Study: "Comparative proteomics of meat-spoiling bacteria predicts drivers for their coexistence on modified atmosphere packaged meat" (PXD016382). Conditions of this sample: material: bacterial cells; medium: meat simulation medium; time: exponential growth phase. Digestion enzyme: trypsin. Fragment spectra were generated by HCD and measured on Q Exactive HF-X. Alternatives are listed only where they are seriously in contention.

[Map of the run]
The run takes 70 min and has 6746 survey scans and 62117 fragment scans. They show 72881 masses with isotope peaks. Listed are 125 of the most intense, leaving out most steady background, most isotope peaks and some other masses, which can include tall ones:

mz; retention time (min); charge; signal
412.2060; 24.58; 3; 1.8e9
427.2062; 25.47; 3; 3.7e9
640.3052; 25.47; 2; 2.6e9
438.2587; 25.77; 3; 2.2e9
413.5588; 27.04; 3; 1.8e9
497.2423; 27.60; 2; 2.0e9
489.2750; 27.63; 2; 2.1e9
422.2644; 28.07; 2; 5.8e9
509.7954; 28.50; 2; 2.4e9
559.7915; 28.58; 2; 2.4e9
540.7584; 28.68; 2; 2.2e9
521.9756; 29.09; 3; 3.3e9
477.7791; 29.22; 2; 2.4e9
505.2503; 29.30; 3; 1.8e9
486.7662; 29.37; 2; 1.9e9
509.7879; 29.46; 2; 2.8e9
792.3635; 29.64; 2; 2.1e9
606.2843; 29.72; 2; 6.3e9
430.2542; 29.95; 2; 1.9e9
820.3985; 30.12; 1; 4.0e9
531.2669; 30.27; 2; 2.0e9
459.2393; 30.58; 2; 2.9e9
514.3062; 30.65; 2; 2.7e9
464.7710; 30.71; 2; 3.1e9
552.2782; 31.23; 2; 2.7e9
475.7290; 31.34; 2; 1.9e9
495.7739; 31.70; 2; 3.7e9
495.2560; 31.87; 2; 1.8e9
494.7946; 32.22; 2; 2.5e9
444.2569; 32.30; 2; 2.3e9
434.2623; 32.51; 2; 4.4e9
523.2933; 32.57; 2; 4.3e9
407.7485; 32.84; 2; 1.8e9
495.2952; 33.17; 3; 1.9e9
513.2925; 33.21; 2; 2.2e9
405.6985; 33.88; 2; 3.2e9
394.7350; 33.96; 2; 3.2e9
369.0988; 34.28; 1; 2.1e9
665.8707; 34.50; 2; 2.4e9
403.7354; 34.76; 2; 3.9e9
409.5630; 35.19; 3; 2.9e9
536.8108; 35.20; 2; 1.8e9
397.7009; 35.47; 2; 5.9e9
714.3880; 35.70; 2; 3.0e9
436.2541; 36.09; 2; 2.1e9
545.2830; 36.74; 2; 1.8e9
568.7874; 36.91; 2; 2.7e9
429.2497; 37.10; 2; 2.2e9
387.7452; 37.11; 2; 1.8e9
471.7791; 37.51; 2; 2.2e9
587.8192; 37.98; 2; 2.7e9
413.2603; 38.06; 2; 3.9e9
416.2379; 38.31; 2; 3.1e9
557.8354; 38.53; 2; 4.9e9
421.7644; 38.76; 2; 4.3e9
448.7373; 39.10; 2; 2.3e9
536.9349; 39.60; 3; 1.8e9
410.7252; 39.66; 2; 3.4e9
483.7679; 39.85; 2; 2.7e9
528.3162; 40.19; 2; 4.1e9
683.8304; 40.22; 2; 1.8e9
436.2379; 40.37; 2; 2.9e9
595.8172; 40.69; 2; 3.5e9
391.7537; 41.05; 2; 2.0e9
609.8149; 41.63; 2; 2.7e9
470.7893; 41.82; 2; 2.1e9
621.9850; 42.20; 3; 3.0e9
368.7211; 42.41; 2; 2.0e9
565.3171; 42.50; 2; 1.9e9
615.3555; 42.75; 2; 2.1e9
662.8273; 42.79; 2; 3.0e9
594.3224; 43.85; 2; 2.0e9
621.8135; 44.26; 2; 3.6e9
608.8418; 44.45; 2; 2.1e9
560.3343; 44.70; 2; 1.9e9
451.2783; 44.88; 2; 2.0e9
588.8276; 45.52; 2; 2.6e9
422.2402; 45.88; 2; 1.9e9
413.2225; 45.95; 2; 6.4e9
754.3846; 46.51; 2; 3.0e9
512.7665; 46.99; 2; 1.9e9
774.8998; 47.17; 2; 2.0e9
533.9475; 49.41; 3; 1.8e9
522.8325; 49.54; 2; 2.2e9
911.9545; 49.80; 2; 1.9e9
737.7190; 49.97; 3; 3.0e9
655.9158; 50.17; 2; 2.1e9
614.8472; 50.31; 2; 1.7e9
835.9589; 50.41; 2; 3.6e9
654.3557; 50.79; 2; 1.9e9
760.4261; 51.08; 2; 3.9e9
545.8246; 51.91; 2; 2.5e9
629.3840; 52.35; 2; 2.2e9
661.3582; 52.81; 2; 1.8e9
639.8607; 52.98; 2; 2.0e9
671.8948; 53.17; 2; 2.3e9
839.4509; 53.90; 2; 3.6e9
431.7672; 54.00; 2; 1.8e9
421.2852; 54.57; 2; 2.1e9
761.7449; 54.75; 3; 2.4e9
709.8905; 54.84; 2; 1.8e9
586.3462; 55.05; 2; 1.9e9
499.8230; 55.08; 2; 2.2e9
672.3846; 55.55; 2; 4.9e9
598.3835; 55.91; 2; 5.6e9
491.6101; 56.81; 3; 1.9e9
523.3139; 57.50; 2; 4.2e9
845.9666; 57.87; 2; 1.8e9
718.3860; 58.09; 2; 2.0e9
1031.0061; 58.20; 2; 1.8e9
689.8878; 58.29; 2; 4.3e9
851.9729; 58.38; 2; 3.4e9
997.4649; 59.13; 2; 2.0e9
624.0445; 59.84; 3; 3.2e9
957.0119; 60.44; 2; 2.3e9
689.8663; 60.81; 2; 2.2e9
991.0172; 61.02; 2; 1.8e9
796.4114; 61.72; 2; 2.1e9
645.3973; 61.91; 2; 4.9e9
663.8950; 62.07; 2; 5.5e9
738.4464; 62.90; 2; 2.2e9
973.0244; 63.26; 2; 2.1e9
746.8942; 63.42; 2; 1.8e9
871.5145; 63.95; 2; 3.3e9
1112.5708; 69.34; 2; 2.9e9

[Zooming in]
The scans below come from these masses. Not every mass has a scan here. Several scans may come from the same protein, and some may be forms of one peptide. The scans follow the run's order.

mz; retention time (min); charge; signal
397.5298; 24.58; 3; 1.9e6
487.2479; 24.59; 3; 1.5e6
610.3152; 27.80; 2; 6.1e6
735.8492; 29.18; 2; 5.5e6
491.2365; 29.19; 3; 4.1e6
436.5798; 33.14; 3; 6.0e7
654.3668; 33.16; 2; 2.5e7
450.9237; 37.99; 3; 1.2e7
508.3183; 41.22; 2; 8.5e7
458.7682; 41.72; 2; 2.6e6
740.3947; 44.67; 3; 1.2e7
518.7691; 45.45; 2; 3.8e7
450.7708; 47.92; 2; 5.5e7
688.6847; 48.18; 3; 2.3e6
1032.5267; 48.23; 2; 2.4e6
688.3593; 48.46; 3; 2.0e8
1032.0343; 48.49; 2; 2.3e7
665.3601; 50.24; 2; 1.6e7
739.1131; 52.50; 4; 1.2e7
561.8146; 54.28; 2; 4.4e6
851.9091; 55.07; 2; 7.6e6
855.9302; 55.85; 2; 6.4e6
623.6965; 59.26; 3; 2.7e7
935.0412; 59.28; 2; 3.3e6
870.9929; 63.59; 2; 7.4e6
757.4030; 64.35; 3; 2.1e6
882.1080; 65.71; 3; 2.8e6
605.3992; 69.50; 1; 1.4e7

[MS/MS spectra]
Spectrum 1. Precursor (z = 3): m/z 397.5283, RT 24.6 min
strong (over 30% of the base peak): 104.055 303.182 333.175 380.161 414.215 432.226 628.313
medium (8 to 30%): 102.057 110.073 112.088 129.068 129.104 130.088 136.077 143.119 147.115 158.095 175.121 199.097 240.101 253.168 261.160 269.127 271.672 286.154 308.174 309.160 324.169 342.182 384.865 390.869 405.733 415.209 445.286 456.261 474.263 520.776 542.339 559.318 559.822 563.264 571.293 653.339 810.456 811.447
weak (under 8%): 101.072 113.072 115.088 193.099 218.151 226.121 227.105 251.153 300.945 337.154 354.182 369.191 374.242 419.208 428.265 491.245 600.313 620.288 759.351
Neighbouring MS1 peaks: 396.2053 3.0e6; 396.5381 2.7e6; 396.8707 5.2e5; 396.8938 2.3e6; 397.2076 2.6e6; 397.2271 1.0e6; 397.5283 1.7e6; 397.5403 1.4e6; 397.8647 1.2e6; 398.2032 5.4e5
Putative peptide: no peptide assigned

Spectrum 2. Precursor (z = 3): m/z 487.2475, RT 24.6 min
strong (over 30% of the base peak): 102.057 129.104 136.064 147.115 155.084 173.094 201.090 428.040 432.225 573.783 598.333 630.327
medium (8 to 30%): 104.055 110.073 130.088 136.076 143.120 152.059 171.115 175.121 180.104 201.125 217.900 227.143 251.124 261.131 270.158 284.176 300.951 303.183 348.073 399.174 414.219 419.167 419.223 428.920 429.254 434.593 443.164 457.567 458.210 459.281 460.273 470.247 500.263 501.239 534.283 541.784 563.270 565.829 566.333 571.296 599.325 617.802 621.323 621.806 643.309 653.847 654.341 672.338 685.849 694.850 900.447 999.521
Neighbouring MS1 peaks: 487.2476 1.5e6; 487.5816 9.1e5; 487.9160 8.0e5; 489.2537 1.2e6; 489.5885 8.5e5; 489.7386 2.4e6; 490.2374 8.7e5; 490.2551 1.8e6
Putative peptide: AEIM[+15.9949]VEKEETHK (confidence 99%)
From: DNA-directed RNA polymerase subunit alpha (rpoA, A0A2R7ZUH6)
Marked peaks: 173.094: a2, 630.327: y10++, 201.090: b2, 129.104: y1-H2O, 573.783: y9++, 147.115: y1, 102.057: imm E, 541.784: y9-CH4SO++, 110.073: imm H, 130.088: y1-NH3, 621.323: y10-H2O++, 685.849: y11-H2O++, 694.850: y11++, 999.521: y8, 104.055: imm M, 643.309: y5, 900.447: y7, 500.263: y8++, 284.176: y2, 621.806: y10-NH3++

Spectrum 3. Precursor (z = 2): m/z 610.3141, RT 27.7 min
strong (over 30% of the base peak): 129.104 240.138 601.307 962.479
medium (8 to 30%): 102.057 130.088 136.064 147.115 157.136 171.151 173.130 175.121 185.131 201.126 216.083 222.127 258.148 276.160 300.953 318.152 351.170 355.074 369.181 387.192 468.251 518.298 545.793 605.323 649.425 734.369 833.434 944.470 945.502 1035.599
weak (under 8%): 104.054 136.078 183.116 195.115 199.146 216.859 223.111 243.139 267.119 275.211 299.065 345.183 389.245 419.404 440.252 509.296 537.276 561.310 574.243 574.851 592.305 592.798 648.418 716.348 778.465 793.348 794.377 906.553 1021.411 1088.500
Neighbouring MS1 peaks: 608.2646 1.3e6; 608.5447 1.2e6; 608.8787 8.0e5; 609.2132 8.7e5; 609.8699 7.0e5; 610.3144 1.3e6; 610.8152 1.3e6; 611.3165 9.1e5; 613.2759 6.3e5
Putative peptide: EKEVESELEK (confidence 99%)
From: HTH merR-type domain-containing protein (CKN69_04425, A0A2R7ZV68)
Marked peaks: 129.104: y1-H2O, 240.138: b2-H2O, 601.307: p-H2O++, 962.479: y8, 147.115: y1, 734.369: y6, 833.434: y7, 369.181: b3-H2O, 258.148: b2, 605.323: y5, 387.192: b3, 130.088: y1-NH3, 276.160: y2, 545.793: y9++, 468.251: b4-H2O, 944.470: b8, 102.057: a1, 389.245: y3, 537.276: y9-NH3++, 243.139: int. EL

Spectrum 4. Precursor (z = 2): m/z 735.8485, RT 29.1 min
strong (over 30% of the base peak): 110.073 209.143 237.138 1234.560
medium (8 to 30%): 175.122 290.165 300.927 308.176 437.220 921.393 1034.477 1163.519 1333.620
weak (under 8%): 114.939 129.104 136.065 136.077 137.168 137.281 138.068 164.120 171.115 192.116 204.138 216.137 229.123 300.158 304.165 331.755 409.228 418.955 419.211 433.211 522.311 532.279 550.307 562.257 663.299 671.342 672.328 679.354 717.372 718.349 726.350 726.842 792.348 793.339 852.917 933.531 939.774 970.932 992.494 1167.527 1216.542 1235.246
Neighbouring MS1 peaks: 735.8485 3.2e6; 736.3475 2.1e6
Putative peptide: HVAEIEETEEER (confidence 99%)
From: 23S rRNA (Guanosine(2251)-2'-O)-methyltransferase RlmB (CKN69_03425, A0A2R7ZQY6)
Marked peaks: 1234.560: y10, 237.138: b2, 209.143: a2, 110.073: imm H, 1034.477: y8, 921.393: y7, 1333.620: y11, 1163.519: y9, 290.165: b3-H2O, 437.220: b4, 175.122: y1, 308.176: b3, 304.165: y2, 726.842: p-H2O++, 792.348: y6, 550.307: b5, 663.299: y5, 433.211: y3, 679.354: b6, 522.311: a5, 1216.542: y10-H2O, 1167.527: b10, 171.115: int. VA, 409.228: a4, 562.257: y4, 419.211: b4-H2O, 300.158: int. VAE

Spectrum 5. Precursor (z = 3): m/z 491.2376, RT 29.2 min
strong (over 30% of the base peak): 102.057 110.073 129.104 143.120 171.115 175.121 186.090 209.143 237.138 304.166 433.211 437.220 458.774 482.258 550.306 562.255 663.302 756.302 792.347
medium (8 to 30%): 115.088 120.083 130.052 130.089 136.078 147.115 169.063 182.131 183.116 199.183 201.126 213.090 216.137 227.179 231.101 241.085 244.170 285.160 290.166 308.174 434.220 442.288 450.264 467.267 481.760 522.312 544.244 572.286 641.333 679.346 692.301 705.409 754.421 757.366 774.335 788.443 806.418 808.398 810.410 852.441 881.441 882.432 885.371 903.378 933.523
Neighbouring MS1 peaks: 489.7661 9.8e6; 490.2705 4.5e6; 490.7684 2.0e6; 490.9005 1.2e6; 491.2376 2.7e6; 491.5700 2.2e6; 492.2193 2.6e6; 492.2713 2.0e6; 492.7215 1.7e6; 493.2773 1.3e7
Putative peptide: HVAEIEETEEER selected as M+1 (confidence 99%)
From: 23S rRNA (Guanosine(2251)-2'-O)-methyltransferase RlmB (CKN69_03425, A0A2R7ZQY6)
Marked peaks: 437.220: b4, 102.057: imm E, 175.121: y1, 550.306: b5, 663.302: y5, 237.138: b2, 110.073: imm H, 562.255: y4, 433.211: y3, 792.347: y6, 143.120: int. VA-CO, 209.143: a2, 304.166: y2, 171.115: int. VA, 679.346: b6, 522.312: a5, 774.335: y6-H2O, 213.090: int. ET-H2O, 308.174: b3, 290.166: b3-H2O, 903.378: y7-H2O, 231.101: int. ET, 544.244: y4-H2O, 808.398: b7

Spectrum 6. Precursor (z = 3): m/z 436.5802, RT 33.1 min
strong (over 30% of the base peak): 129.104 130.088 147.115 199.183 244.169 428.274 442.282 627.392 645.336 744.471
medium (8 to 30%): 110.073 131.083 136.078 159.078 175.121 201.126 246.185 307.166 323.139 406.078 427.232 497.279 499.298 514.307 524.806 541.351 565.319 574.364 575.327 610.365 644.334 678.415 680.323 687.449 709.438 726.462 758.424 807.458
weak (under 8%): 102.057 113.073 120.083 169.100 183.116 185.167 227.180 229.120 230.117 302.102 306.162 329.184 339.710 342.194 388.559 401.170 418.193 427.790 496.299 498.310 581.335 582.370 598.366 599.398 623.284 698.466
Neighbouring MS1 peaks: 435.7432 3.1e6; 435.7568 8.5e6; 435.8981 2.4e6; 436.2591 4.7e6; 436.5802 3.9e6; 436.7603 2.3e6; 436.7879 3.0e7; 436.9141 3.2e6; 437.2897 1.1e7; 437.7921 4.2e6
Putative peptide: ASTGAIEHVPVAR (confidence 90%)
From: 23S rRNA (Guanosine(2251)-2'-O)-methyltransferase RlmB (CKN69_03425, A0A2R7ZQY6)
Marked peaks: 442.282: y4, 175.121: y1, 524.806: y10++, 678.415: y6, 131.083: a2, 159.078: b2, 110.073: imm H, 541.351: y5, 807.458: y7, 575.327: y11++, 496.299: y9++, 102.057: imm E, 339.710: y6++

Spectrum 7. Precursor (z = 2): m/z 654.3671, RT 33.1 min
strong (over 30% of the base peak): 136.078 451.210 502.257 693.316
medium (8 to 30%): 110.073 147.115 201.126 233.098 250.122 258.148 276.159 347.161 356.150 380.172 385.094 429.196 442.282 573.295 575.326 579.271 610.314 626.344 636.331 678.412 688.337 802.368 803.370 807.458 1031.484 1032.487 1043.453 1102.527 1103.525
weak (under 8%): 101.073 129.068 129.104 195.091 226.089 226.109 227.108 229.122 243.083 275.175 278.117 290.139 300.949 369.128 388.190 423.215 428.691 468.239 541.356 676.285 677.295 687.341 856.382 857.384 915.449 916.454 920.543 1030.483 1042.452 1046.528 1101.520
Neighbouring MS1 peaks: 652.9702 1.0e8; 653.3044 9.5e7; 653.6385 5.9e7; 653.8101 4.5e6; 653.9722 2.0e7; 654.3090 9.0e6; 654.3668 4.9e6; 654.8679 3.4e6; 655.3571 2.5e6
Same neutral mass as scan 6, in a different charge state and at about the same time. Shared peaks include that scan's y4, y5, y6, y7 and y11++.
Putative peptide: ASTGAIEHVPVAR (confidence 90%)
From: 23S rRNA (Guanosine(2251)-2'-O)-methyltransferase RlmB (CKN69_03425, A0A2R7ZQY6)
Marked peaks: 442.282: y4, 807.458: y7, 678.412: y6, 575.326: y11++, 110.073: imm H, 920.543: y8, 388.190: b5, 541.356: y5

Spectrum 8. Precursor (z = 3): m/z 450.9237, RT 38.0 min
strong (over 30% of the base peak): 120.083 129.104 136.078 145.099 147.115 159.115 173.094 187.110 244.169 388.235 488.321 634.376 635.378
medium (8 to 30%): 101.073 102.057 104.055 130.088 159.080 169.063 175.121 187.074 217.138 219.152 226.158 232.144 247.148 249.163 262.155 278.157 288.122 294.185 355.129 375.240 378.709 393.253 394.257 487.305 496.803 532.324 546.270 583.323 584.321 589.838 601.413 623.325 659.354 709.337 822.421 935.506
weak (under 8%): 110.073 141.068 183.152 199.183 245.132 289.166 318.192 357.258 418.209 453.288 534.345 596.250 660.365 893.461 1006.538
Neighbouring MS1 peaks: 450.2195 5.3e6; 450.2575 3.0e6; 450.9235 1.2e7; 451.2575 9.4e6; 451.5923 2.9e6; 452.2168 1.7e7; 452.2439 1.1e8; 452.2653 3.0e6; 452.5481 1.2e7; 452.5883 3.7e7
Putative peptide: TADASGAHGIIIPK (confidence 90%)
From: 23S rRNA (Guanosine(2251)-2'-O)-methyltransferase RlmB (CKN69_03425, A0A2R7ZQY6)
Marked peaks: 145.099: a2, 244.169: y2, 147.115: y1, 129.104: y1-H2O, 173.094: b2, 226.158: y2-H2O, 130.088: y1-NH3, 589.838: y12++, 288.122: b3, 496.803: y10++, 532.324: y11++, 110.073: imm H, 357.258: y3, 453.288: y9++

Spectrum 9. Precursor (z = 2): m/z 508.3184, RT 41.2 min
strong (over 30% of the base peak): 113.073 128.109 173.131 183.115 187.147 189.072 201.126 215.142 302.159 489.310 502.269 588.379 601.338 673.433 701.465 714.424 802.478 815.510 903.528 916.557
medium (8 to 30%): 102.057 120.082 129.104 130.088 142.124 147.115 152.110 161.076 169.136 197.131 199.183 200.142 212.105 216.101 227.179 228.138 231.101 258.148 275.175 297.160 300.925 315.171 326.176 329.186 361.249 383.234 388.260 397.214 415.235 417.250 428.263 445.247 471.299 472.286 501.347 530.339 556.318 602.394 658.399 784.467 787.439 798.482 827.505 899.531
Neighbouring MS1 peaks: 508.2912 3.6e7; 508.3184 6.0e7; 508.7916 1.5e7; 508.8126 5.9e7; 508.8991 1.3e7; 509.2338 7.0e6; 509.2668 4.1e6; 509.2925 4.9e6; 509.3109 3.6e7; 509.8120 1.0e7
Putative peptide: VTNLVQTIK (confidence 99%)
From: 23S rRNA (Guanosine(2251)-2'-O)-methyltransferase RlmB (CKN69_03425, A0A2R7ZQY6)
Marked peaks: 815.510: y7, 173.131: a2, 588.379: y5, 201.126: b2, 916.557: y8, 701.465: y6, 489.310: y4, 183.115: b2-H2O, 147.115: y1, 361.249: y3, 129.104: y1-H2O, 329.186: int. TNL, 315.171: b3, 297.160: b3-H2O, 130.088: y1-NH3, 471.299: y4-H2O, 472.286: y4-NH3, 899.531: y8-NH3, 798.482: y7-NH3

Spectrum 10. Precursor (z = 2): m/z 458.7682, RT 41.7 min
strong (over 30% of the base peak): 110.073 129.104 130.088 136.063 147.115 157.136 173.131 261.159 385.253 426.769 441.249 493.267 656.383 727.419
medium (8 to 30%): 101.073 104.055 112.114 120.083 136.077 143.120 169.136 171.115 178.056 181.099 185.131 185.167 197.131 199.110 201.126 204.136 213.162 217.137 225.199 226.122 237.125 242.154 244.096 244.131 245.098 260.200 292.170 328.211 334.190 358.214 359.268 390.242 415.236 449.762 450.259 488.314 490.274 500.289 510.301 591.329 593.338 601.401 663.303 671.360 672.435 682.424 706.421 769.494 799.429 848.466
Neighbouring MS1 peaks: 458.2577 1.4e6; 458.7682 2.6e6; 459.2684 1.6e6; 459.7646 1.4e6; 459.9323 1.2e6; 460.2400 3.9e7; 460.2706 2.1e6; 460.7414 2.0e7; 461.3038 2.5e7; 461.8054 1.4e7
Putative peptide: M[+15.9949]PAIEVLK (confidence 99%)
From: 23S rRNA (Guanosine(2251)-2'-O)-methyltransferase RlmB (CKN69_03425, A0A2R7ZQY6)
Marked peaks: 426.769: p-CH4SO++, 129.104: y1-H2O, 147.115: y1, 130.088: y1-NH3, 385.253: y7++, 260.200: y2, 769.494: y7, 672.435: y6, 488.314: y4, 181.099: b2-CH4SO, 593.338: b6-CH4SO, 245.098: b2, 450.259: p-NH3++, 601.401: y5, 706.421: b7-CH4SO, 104.055: imm M, 359.268: y3, 328.211: y6-NH3++, 510.301: int. PAIEV, 449.762: p-H2O++

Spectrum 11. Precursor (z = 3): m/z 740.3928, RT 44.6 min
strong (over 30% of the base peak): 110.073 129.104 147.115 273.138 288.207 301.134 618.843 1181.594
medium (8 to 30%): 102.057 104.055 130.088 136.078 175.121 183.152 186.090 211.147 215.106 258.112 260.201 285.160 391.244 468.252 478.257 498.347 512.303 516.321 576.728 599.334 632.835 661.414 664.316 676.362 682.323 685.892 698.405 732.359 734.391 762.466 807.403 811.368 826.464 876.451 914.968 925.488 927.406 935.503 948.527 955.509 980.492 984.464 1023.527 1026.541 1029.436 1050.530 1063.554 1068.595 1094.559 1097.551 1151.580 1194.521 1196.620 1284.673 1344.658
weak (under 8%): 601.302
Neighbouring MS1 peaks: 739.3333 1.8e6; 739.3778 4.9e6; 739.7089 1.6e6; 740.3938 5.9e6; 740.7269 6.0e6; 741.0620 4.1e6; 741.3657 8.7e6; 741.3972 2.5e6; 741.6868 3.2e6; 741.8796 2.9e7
Putative peptide: RAGINSVQELTDKSEAEMIK (confidence 99%)
From: DNA-directed RNA polymerase subunit alpha (rpoA, A0A2R7ZUH6)
Marked peaks: 147.115: y1, 129.104: y1-H2O, 955.509: b9, 698.405: b7, 807.403: y7, 260.201: y2, 130.088: y1-NH3, 734.391: p-H2O+++, 1151.580: y10, 826.464: b8, 599.334: b6, 285.160: int. GIN, 102.057: imm E, 1068.595: b10, 914.968: b17++, 104.055: imm M, 1284.673: b12, 468.252: y8++, 980.492: b18++, 478.257: b9++, 1050.530: y9, 632.835: y11++, 1023.527: y19-NH3++, 391.244: y3, 935.503: y8, 512.303: b5

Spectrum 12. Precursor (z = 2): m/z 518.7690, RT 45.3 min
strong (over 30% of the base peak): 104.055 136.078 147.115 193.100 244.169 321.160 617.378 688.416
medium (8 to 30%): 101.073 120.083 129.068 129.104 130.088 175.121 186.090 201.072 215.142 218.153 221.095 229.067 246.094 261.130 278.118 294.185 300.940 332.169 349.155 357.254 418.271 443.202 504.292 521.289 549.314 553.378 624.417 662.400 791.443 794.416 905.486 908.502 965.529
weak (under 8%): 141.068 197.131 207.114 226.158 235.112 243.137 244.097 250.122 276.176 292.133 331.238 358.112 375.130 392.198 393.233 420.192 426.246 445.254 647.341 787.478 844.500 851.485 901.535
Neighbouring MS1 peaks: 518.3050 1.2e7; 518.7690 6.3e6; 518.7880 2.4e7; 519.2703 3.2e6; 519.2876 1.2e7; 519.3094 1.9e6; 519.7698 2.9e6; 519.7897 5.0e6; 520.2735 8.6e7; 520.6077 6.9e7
Putative peptide: MNEIMSLAK (confidence 99%)
From: 23S rRNA (Guanosine(2251)-2'-O)-methyltransferase RlmB (CKN69_03425, A0A2R7ZQY6)
Marked peaks: 147.115: y1, 104.055: imm M, 549.314: y5, 129.104: y1-H2O, 332.169: int. IMS, 905.486: y8, 791.443: y7, 246.094: b2, 662.400: y6, 130.088: y1-NH3, 418.271: y4, 229.067: b2-NH3, 218.153: y2, 445.254: int. IMSL, 358.112: b3-NH3, 331.238: y3
Looks chimeric with: AGGYAIM[+15.9949]LPK (2+, m/z 518.78): 129.068: b2, 186.090: b3, 244.169: y2, 349.155: b4, 357.254: y3, 420.192: b5, 504.292: y4, 617.378: y5, 688.416: y6, 851.485: y7, 908.502: y8, 965.529: y9

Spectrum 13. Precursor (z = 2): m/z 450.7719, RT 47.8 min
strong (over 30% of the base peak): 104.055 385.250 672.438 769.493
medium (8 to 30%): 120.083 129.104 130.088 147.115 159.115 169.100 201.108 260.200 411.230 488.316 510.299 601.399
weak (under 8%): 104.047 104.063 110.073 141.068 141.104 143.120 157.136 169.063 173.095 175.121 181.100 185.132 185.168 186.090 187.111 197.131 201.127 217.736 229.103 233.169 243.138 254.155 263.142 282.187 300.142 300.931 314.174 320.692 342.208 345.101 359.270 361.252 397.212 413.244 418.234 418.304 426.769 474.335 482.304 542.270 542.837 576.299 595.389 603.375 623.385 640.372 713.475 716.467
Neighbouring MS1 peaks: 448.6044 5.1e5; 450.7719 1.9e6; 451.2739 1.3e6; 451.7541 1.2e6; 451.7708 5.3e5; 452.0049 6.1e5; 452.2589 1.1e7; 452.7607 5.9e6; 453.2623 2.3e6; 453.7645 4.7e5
Against scan 10, this peptide measures about 15.99 Da lighter. Shared peaks include scan 10's y1, y2, y3, y4, y5, y6, y7 and y7++. Shifted by that mass: that scan's b2 to 229.103.
Putative peptide: MPAIEVLK (confidence 99%)
From: 23S rRNA (Guanosine(2251)-2'-O)-methyltransferase RlmB (CKN69_03425, A0A2R7ZQY6)
Marked peaks: 385.250: y7++, 104.055: imm M, 769.493: y7, 672.438: y6, 510.299: int. PAIEV, 147.115: y1, 129.104: y1-H2O, 601.399: y5, 411.230: int. PAIE, 169.100: int. PA, 488.316: y4, 260.200: y2, 201.108: a2, 130.088: y1-NH3, 141.104: int. PA-CO, 359.270: y3, 413.244: int. AIEV, 282.187: int. PAI, 623.385: int. PAIEVL, 314.174: int. AIE, 300.142: b3, 229.103: b2, 157.136: int. AI-CO, 185.132: int. AI, 342.208: int. IEV, 243.138: int. IE, 542.270: b5

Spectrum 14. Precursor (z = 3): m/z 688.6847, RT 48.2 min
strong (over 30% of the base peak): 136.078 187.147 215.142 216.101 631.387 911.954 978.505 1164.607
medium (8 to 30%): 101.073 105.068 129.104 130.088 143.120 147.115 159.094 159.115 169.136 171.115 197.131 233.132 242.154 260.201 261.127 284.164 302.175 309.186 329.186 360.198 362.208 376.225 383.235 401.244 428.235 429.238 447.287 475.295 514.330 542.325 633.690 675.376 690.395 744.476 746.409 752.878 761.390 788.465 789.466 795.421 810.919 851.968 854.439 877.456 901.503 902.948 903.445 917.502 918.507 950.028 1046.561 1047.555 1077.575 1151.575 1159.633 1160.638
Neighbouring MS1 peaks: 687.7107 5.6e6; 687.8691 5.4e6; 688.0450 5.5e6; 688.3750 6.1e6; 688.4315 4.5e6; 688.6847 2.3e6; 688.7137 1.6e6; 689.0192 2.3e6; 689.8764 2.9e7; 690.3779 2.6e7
Compared with scan 11, this peptide measures about 155.12 Da lighter. Recurring here: scan 11's y1, y2 and y10.
Putative peptide: AGIN[+0.9840]SVQELTDKSEAEMIK (confidence 90%)
From: DNA-directed RNA polymerase subunit alpha (rpoA, A0A2R7ZUH6)
Marked peaks: 911.954: y16++, 147.115: y1, 129.104: y1-H2O, 260.201: y2, 761.390: y13++, 242.154: b3, 854.439: y15++, 903.445: y16-NH3++, 810.919: y14++, 130.088: y1-NH3, 752.878: y13-NH3++, 1151.575: y10, 902.948: y16-H2O++, 101.073: a2

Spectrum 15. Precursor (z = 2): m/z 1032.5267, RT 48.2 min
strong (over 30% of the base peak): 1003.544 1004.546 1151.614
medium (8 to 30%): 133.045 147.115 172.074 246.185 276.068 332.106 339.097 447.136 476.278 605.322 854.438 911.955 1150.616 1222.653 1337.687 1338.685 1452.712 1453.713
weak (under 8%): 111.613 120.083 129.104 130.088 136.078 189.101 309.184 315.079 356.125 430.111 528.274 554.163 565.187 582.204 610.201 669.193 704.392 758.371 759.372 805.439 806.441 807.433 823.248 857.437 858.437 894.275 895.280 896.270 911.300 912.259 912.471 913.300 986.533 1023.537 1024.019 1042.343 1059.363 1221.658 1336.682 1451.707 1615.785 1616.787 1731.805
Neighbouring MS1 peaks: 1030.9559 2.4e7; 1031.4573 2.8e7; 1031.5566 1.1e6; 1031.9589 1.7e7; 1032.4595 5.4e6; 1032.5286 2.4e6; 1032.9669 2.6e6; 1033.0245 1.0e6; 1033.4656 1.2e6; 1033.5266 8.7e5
Putative peptide: AGIN[+0.9840]SVQELTDKSEAEMIK (confidence 30%)
From: DNA-directed RNA polymerase subunit alpha (rpoA, A0A2R7ZUH6), if the peptide is right
Marked peaks: 911.955: y16++, 854.438: y15++, 147.115: y1, 130.088: y1-NH3

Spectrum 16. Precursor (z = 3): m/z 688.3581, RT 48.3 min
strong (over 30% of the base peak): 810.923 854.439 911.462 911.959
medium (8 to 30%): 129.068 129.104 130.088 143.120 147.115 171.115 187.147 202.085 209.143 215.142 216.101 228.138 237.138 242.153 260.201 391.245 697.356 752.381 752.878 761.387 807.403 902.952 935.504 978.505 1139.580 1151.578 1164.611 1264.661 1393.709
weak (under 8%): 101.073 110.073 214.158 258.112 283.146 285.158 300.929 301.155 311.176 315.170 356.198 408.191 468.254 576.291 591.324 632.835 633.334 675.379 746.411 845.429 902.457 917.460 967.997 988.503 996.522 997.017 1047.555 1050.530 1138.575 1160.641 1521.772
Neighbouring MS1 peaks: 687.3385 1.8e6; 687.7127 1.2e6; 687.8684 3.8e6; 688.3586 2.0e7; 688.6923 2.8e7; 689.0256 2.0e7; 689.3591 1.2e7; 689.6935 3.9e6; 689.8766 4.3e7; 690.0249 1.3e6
Against scan 14, the neutral mass is about 0.98 Da lighter. Recurring here: scan 14's b3, y1, y2, y10, y13++, y14++ and y15++. Moved by the same mass, divided by the ion's charge: scan 14's y16++ to 911.462.
Putative peptide: AGINSVQELTDKSEAEMIK (confidence 99%)
From: DNA-directed RNA polymerase subunit alpha (rpoA, A0A2R7ZUH6)
Marked peaks: 911.959: y16++ 13C, 911.462: y16++, 854.439: y15++, 810.923: y14++, 761.387: y13++, 143.120: int. GI-CO, 147.115: y1, 902.952: y16-NH3++, 752.878: y13-NH3++, 242.153: b3, 187.147: int. LT-CO, 228.138: int. IN, 1151.578: y10, 129.104: y1-H2O, 807.403: y7, 260.201: y2, 697.356: y12++, 129.068: b2, 1264.661: y11, 752.381: y13-H2O++, 391.245: y3, 935.504: y8, 1393.709: y12, 202.085: int. NS, 171.115: int. GI, 215.142: int. LT, 130.088: y1-NH3, 1050.530: y9, 576.291: y10++, 258.112: int. QE, 101.073: a2, 997.017: y18++ 13C, 301.155: int. NSV, 902.457: y16-H2O++, 591.324: y5, 633.334: y11++ 13C, 632.835: y11++, 285.158: int. GIN, 356.198: b4, 214.158: a3, 283.146: int. NSV-H2O, 845.429: y15-H2O++, 996.522: y18++, 315.170: int. INS, 1521.772: y13, 468.254: y8++, 967.997: y17++

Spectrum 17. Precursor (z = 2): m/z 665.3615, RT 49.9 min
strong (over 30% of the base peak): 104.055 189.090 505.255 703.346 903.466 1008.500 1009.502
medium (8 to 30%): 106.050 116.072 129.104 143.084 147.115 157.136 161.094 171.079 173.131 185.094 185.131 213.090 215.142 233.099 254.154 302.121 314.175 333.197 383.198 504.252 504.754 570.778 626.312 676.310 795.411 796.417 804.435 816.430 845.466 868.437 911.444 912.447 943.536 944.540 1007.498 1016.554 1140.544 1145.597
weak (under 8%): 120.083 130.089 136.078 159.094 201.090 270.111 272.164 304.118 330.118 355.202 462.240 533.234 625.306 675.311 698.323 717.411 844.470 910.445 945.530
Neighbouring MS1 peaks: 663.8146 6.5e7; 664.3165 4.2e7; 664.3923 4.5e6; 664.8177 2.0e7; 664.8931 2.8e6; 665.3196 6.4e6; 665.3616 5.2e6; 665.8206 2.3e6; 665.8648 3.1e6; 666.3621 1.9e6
Putative peptide: LAELSLGLRQDD (confidence 99%)
From: DNA-directed RNA polymerase subunit alpha (rpoA, A0A2R7ZUH6)
Marked peaks: 703.346: y6, 903.466: y8, 185.131: b2, 314.175: b3, 157.136: a2, 816.430: y7, 1016.554: y9, 1145.597: y10, 533.234: y4

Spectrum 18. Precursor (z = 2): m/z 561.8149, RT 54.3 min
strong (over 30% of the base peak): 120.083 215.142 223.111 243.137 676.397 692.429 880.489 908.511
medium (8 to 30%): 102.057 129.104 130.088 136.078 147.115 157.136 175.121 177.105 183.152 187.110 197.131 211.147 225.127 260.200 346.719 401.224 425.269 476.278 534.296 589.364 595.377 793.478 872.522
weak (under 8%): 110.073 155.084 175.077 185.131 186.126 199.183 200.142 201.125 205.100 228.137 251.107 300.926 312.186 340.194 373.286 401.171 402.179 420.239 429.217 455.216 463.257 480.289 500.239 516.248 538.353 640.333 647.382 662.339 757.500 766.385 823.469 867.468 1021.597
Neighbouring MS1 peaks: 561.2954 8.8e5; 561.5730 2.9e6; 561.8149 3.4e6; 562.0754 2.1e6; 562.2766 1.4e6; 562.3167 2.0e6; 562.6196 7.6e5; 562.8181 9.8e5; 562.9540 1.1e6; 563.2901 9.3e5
Putative peptide: ELGFSLSEIK (confidence 99%)
From: HTH merR-type domain-containing protein (CKN69_04425, A0A2R7ZV68)
Marked peaks: 215.142: a2, 120.083: imm F, 243.137: b2, 676.397: y6, 880.489: y8, 476.278: y4, 129.104: y1-H2O, 225.127: b2-H2O, 147.115: y1, 260.200: y2, 177.105: int. GF-CO, 589.364: y5, 130.088: y1-NH3, 102.057: a1, 823.469: y7, 429.217: b4-H2O, 201.125: int. SL, 205.100: int. GF, 516.248: b5-H2O

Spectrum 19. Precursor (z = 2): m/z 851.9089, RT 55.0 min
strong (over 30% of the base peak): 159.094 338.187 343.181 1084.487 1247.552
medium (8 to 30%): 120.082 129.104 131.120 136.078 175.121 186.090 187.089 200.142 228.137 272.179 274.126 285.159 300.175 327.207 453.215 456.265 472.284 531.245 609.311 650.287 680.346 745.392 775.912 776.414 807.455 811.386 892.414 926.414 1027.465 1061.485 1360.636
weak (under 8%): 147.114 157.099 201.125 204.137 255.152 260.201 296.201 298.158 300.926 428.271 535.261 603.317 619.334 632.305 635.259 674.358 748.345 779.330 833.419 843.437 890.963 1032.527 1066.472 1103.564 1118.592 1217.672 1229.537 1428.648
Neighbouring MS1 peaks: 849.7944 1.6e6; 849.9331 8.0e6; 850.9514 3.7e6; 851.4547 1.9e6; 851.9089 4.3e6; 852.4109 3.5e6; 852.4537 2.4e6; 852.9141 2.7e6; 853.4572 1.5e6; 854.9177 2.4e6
Putative peptide: GVWLYGTDMAGVDYR (confidence 99%)
From: 23S rRNA (Guanosine(2251)-2'-O)-methyltransferase RlmB (CKN69_03425, A0A2R7ZQY6)
Marked peaks: 159.094: imm W, 343.181: b3, 1084.487: y10, 1247.552: y11, 338.187: y2, 456.265: b4, 272.179: int. WL-CO, 811.386: y7, 609.311: y5, 1360.636: y12, 136.078: imm Y, 926.414: y8, 129.104: a2, 300.175: int. WL, 1027.465: y9, 228.137: int. AGV, 680.346: y6, 175.121: y1, 453.215: y3, 428.271: a4, 535.261: y4-NH3, 619.334: b5, 1229.537: y11-H2O, 157.099: b2, 1066.472: y10-H2O

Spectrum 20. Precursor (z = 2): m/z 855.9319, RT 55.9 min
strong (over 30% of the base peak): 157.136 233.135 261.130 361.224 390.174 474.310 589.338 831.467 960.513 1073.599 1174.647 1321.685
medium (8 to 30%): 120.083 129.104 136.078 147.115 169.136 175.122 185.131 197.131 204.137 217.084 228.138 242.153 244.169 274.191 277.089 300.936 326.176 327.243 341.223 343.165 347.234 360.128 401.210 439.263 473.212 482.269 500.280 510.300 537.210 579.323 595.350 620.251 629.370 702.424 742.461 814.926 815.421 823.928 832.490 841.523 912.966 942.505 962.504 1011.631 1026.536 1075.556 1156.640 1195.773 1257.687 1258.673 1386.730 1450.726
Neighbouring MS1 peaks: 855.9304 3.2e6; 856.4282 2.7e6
Putative peptide: M[+15.9949]LEM[+15.9949]TIEELDLSVR (confidence 99%)
From: DNA-directed RNA polymerase subunit alpha (rpoA, A0A2R7ZUH6)
Marked peaks: 960.513: y8, 233.135: a2, 261.130: b2, 390.174: b3, 1174.647: y10, 1073.599: y9, 831.467: y7, 474.310: y4, 589.338: y5, 1321.685: y11, 361.224: y3, 175.122: y1, 1257.687: y11-CH4SO, 1450.726: y12, 702.424: y6, 197.131: b2-CH4SO, 1386.730: y12-CH4SO, 620.251: b5-H2O, 326.176: b3-CH4SO, 473.212: b4-CH4SO, 537.210: b4, 823.928: p-CH4SO++, 274.191: y2, 277.089: int. EM[+15.9949], 1156.640: y10-H2O, 942.505: y8-H2O

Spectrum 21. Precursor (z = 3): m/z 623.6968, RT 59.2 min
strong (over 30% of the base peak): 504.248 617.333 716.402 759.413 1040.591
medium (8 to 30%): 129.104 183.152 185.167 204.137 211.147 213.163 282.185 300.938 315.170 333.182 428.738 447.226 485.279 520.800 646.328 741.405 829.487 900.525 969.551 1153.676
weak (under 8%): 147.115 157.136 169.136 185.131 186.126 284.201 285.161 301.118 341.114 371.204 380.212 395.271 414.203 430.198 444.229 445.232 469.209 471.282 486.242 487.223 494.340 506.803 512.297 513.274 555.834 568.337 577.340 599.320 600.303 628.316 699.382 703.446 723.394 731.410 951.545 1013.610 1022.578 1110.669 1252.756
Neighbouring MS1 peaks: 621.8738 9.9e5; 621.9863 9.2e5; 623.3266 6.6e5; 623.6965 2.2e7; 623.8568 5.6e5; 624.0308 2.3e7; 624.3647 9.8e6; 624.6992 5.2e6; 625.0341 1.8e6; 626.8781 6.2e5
Putative peptide: KWETTLPIALVIGNEGK (confidence 99%)
From: 23S rRNA (Guanosine(2251)-2'-O)-methyltransferase RlmB (CKN69_03425, A0A2R7ZQY6)
Marked peaks: 617.333: y6, 504.248: y5, 759.413: b6, 716.402: y7, 1040.591: b9, 900.525: y9, 428.738: b7++, 829.487: y8, 520.800: b9++, 1153.676: b10, 183.152: int. LP-CO, 969.551: b8, 282.185: int. PIA, 204.137: y2, 185.167: int. LV-CO, 129.104: y1-H2O, 211.147: int. LP, 447.226: y4, 741.405: b6-H2O, 213.163: int. LV, 333.182: y3, 485.279: b8++, 315.170: y3-H2O, 646.328: b5, 185.131: int. IA, 157.136: int. IA-CO, 555.834: y11++, 628.316: b5-H2O, 395.271: int. LPIA, 1013.610: y10, 1252.756: b11, 414.203: int. IGNE, 284.201: int. ALV, 186.126: y2-H2O, 1110.669: y11, 600.303: y6-NH3, 487.223: y5-NH3, 599.320: y6-H2O, 1022.578: b9-H2O, 577.340: b10++, 494.340: int. PIALV, 147.115: y1, 380.212: b6++, 371.204: b6-H2O++, 301.118: int. GNE, 445.232: int. ETTL, 699.382: y7-NH3, 444.229: b3, 951.545: b8-H2O, 430.198: y4-NH3, 568.337: b10-H2O++, 285.161: int. IGN

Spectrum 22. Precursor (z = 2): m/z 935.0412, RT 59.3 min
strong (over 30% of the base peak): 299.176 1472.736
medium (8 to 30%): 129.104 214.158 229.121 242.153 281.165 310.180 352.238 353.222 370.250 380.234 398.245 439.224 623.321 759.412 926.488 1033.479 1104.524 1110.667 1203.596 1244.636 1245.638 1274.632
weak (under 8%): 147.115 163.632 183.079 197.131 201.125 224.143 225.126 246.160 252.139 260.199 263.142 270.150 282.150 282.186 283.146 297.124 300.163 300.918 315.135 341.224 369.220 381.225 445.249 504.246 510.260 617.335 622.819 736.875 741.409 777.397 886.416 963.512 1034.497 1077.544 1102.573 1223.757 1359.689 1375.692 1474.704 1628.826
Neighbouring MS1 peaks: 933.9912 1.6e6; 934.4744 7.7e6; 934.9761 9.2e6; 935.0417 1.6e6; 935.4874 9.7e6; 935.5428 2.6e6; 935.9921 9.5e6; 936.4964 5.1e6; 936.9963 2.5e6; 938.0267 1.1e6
Same neutral mass as scan 21, at another charge and at about the same time. The peaks in common include scan 21's b6, y1, y5, y6 and y11.
Putative peptide: KWETTLPIALVIGNEGK (confidence 90%)
From: 23S rRNA (Guanosine(2251)-2'-O)-methyltransferase RlmB (CKN69_03425, A0A2R7ZQY6)
Marked peaks: 1110.667: y11, 129.104: y1-H2O, 759.412: b6, 504.246: y5, 617.335: y6, 147.115: y1, 741.409: b6-H2O, 1223.757: y12
Looks chimeric with: QLGVPTAVAFSNYFEAR (2+, m/z 935.49): 242.153: b2, 246.160: y2, 299.176: b3, 398.245: b4, 886.416: y7, 1104.524: y9, 1203.596: y10, 1274.632: y11, 1375.692: y12, 1472.736: y13, 1628.826: y15

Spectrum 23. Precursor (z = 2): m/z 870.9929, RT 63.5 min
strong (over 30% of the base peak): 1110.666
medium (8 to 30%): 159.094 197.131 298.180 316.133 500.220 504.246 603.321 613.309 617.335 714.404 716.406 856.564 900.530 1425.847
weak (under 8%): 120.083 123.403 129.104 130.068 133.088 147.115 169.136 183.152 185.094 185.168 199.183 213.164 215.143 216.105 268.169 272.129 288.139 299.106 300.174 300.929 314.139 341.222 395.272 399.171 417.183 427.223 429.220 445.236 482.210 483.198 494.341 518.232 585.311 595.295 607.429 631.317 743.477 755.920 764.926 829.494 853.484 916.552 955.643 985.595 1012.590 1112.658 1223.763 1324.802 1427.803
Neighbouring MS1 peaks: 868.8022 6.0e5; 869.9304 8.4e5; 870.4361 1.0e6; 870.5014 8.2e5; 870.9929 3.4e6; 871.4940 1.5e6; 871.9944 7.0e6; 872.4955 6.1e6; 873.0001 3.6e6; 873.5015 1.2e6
Compared with scan 22, the neutral mass is about 128.10 Da lighter. Recurring here: scan 22's y1, y5, y6, y11 and y12. Moved by the same mass: scan 22's b6 to 631.317 (b5 here).
Putative peptide: WETTLPIALVIGNEGK (confidence 99%)
From: 23S rRNA (Guanosine(2251)-2'-O)-methyltransferase RlmB (CKN69_03425, A0A2R7ZQY6)
Marked peaks: 1110.666: y11, 316.133: b2, 159.094: imm W, 197.131: int. TL-H2O, 504.246: y5, 617.335: y6, 500.220: b4-H2O, 1425.847: y14, 613.309: b5-H2O, 900.530: y9, 603.321: a5, 716.406: y7, 417.183: b3, 1223.763: y12, 288.139: a2, 494.341: int. PIALV, 631.317: b5, 829.494: y8, 147.115: y1, 399.171: b3-H2O, 185.168: int. LV-CO, 1324.802: y13, 129.104: y1-H2O, 429.220: y4-H2O, 607.429: int. PIALVI, 213.164: int. LV, 395.272: int. LPIA, 215.143: int. TL, 518.232: b4, 445.236: int. ETTL

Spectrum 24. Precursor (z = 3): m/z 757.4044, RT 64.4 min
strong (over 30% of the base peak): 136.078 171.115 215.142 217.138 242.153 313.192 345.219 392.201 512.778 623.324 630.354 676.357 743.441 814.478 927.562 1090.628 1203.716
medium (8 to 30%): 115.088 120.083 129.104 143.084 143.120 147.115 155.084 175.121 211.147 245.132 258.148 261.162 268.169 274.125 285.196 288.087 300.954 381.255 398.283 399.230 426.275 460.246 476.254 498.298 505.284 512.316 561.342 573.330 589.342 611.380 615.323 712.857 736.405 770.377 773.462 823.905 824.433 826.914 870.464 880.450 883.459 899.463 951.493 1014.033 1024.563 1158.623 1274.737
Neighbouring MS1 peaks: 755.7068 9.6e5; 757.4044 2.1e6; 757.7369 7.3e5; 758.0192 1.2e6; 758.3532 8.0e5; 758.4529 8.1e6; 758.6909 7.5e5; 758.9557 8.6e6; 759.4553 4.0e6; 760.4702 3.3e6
Putative peptide: PFFILLDGVEDPHNLGSIMR (confidence 90%)
From: 23S rRNA (Guanosine(2251)-2'-O)-methyltransferase RlmB (CKN69_03425, A0A2R7ZQY6)
Marked peaks: 392.201: b3, 512.778: y9++, 217.138: a2, 120.083: imm F, 245.132: b2, 712.857: y13++, 505.284: b4, 883.459: y16++, 826.914: y15++, 770.377: y14++, 175.121: y1

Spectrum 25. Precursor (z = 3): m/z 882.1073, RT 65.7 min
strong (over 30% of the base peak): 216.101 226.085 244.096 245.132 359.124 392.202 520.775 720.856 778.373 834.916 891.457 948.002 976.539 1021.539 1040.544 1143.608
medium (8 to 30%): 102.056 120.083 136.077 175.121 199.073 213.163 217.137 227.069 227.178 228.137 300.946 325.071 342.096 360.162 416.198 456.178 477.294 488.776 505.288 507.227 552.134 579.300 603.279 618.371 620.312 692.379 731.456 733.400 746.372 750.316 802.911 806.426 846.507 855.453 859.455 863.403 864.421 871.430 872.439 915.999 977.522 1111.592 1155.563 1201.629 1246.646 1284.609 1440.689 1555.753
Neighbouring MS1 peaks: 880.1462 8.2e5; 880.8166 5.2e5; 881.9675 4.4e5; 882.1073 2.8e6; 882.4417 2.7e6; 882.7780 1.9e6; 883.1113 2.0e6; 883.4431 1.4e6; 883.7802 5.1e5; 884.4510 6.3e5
Putative peptide: NEDPFFILLDGVEDPHNLGSIM[+15.9949]R (confidence 99%)
From: 23S rRNA (Guanosine(2251)-2'-O)-methyltransferase RlmB (CKN69_03425, A0A2R7ZQY6)
Marked peaks: 244.096: b2, 1040.544: y9, 520.775: y9++, 891.457: y16++, 359.124: b3, 392.202: int. PFF, 834.916: y15++, 778.373: y14++, 948.002: y17++, 216.101: a2, 720.856: y13++, 245.132: int. PF, 1021.539: y18++, 226.085: b2-H2O, 1143.608: y20++, 976.539: y9-CH4SO, 505.288: int. PFFI, 217.137: int. PF-CO, 618.371: int. PFFIL, 579.300: y5, 863.403: b7, 120.083: imm F, 227.069: b2-NH3, 360.162: int. DPF, 342.096: b3-NH3, 750.316: b6, 507.227: int. DPFF, 1155.563: y10, 1284.609: y11, 692.379: y6, 806.426: y7, 228.137: int. NL, 175.121: y1, 859.455: y16-CH4SO++, 802.911: y15-CH4SO++, 915.999: y17-CH4SO++, 102.056: imm E, 456.178: b4, 1111.592: y20-CH4SO++, 731.456: int. PFFILL, 488.776: y9-CH4SO++, 746.372: y14-CH4SO++, 227.178: int. IL

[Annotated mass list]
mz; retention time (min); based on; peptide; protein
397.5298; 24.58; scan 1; unlabelled; -
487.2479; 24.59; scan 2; AEIM[+15.9949]VEKEETHK; rpoA
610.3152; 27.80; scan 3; EKEVESELEK; HTH merR-type domain-containing protein (A0A2R7ZV68)
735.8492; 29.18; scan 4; HVAEIEETEEER; 23S rRNA (Guanosine(2251)-2'-O)-methyltransferase RlmB (A0A2R7ZQY6)
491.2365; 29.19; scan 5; HVAEIEETEEER selected as M+1; 23S rRNA (Guanosine(2251)-2'-O)-methyltransferase RlmB (A0A2R7ZQY6)
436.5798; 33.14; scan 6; ASTGAIEHVPVAR; 23S rRNA (Guanosine(2251)-2'-O)-methyltransferase RlmB (A0A2R7ZQY6)
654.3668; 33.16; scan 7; ASTGAIEHVPVAR; 23S rRNA (Guanosine(2251)-2'-O)-methyltransferase RlmB (A0A2R7ZQY6)
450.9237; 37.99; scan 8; TADASGAHGIIIPK; 23S rRNA (Guanosine(2251)-2'-O)-methyltransferase RlmB (A0A2R7ZQY6)
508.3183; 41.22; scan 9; VTNLVQTIK; 23S rRNA (Guanosine(2251)-2'-O)-methyltransferase RlmB (A0A2R7ZQY6)
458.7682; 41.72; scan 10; M[+15.9949]PAIEVLK; 23S rRNA (Guanosine(2251)-2'-O)-methyltransferase RlmB (A0A2R7ZQY6)
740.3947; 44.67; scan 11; RAGINSVQELTDKSEAEMIK; rpoA
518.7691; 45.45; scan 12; MNEIMSLAK; 23S rRNA (Guanosine(2251)-2'-O)-methyltransferase RlmB (A0A2R7ZQY6)
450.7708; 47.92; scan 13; MPAIEVLK; 23S rRNA (Guanosine(2251)-2'-O)-methyltransferase RlmB (A0A2R7ZQY6)
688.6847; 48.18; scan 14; AGIN[+0.9840]SVQELTDKSEAEMIK; rpoA
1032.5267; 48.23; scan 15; AGIN[+0.9840]SVQELTDKSEAEMIK (only a guess); rpoA, if the peptide is right
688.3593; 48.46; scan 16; AGINSVQELTDKSEAEMIK; rpoA
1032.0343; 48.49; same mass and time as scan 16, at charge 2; AGINSVQELTDKSEAEMIK; rpoA
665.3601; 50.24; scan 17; LAELSLGLRQDD; rpoA
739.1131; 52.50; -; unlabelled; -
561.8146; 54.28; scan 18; ELGFSLSEIK; HTH merR-type domain-containing protein (A0A2R7ZV68)
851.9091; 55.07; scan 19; GVWLYGTDMAGVDYR; 23S rRNA (Guanosine(2251)-2'-O)-methyltransferase RlmB (A0A2R7ZQY6)
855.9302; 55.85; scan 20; M[+15.9949]LEM[+15.9949]TIEELDLSVR; rpoA
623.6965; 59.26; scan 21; KWETTLPIALVIGNEGK; 23S rRNA (Guanosine(2251)-2'-O)-methyltransferase RlmB (A0A2R7ZQY6)
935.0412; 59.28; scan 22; KWETTLPIALVIGNEGK; 23S rRNA (Guanosine(2251)-2'-O)-methyltransferase RlmB (A0A2R7ZQY6)
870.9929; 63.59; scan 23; WETTLPIALVIGNEGK; 23S rRNA (Guanosine(2251)-2'-O)-methyltransferase RlmB (A0A2R7ZQY6)
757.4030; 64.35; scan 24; PFFILLDGVEDPHNLGSIMR; 23S rRNA (Guanosine(2251)-2'-O)-methyltransferase RlmB (A0A2R7ZQY6)
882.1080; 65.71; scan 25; NEDPFFILLDGVEDPHNLGSIM[+15.9949]R; 23S rRNA (Guanosine(2251)-2'-O)-methyltransferase RlmB (A0A2R7ZQY6)
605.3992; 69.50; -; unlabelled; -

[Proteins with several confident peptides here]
- Scans 2, 11, 14, 16, 17 and 20: 5 peptides of DNA-directed RNA polymerase subunit alpha (rpoA, A0A2R7ZUH6). These scans cover residues 234-245, 248-261, 268-287 and 303-314 of its 314 residues. Scan 15 may belong here too.
- Scans 3 and 18: 2 peptides of HTH merR-type domain-containing protein (CKN69_04425, A0A2R7ZV68). These scans cover residues 57-66 and 83-92 of its 268 residues.
- Scans 4, 5, 6, 7, 8, 9, 10, 12, 13, 19, 21, 22, 23, 24 and 25: 11 peptides of 23S rRNA (Guanosine(2251)-2'-O)-methyltransferase RlmB (CKN69_03425, A0A2R7ZQY6). These scans cover residues 36-47, 54-61, 80-88, 137-173, 186-207 and 213-244 of its 289 residues.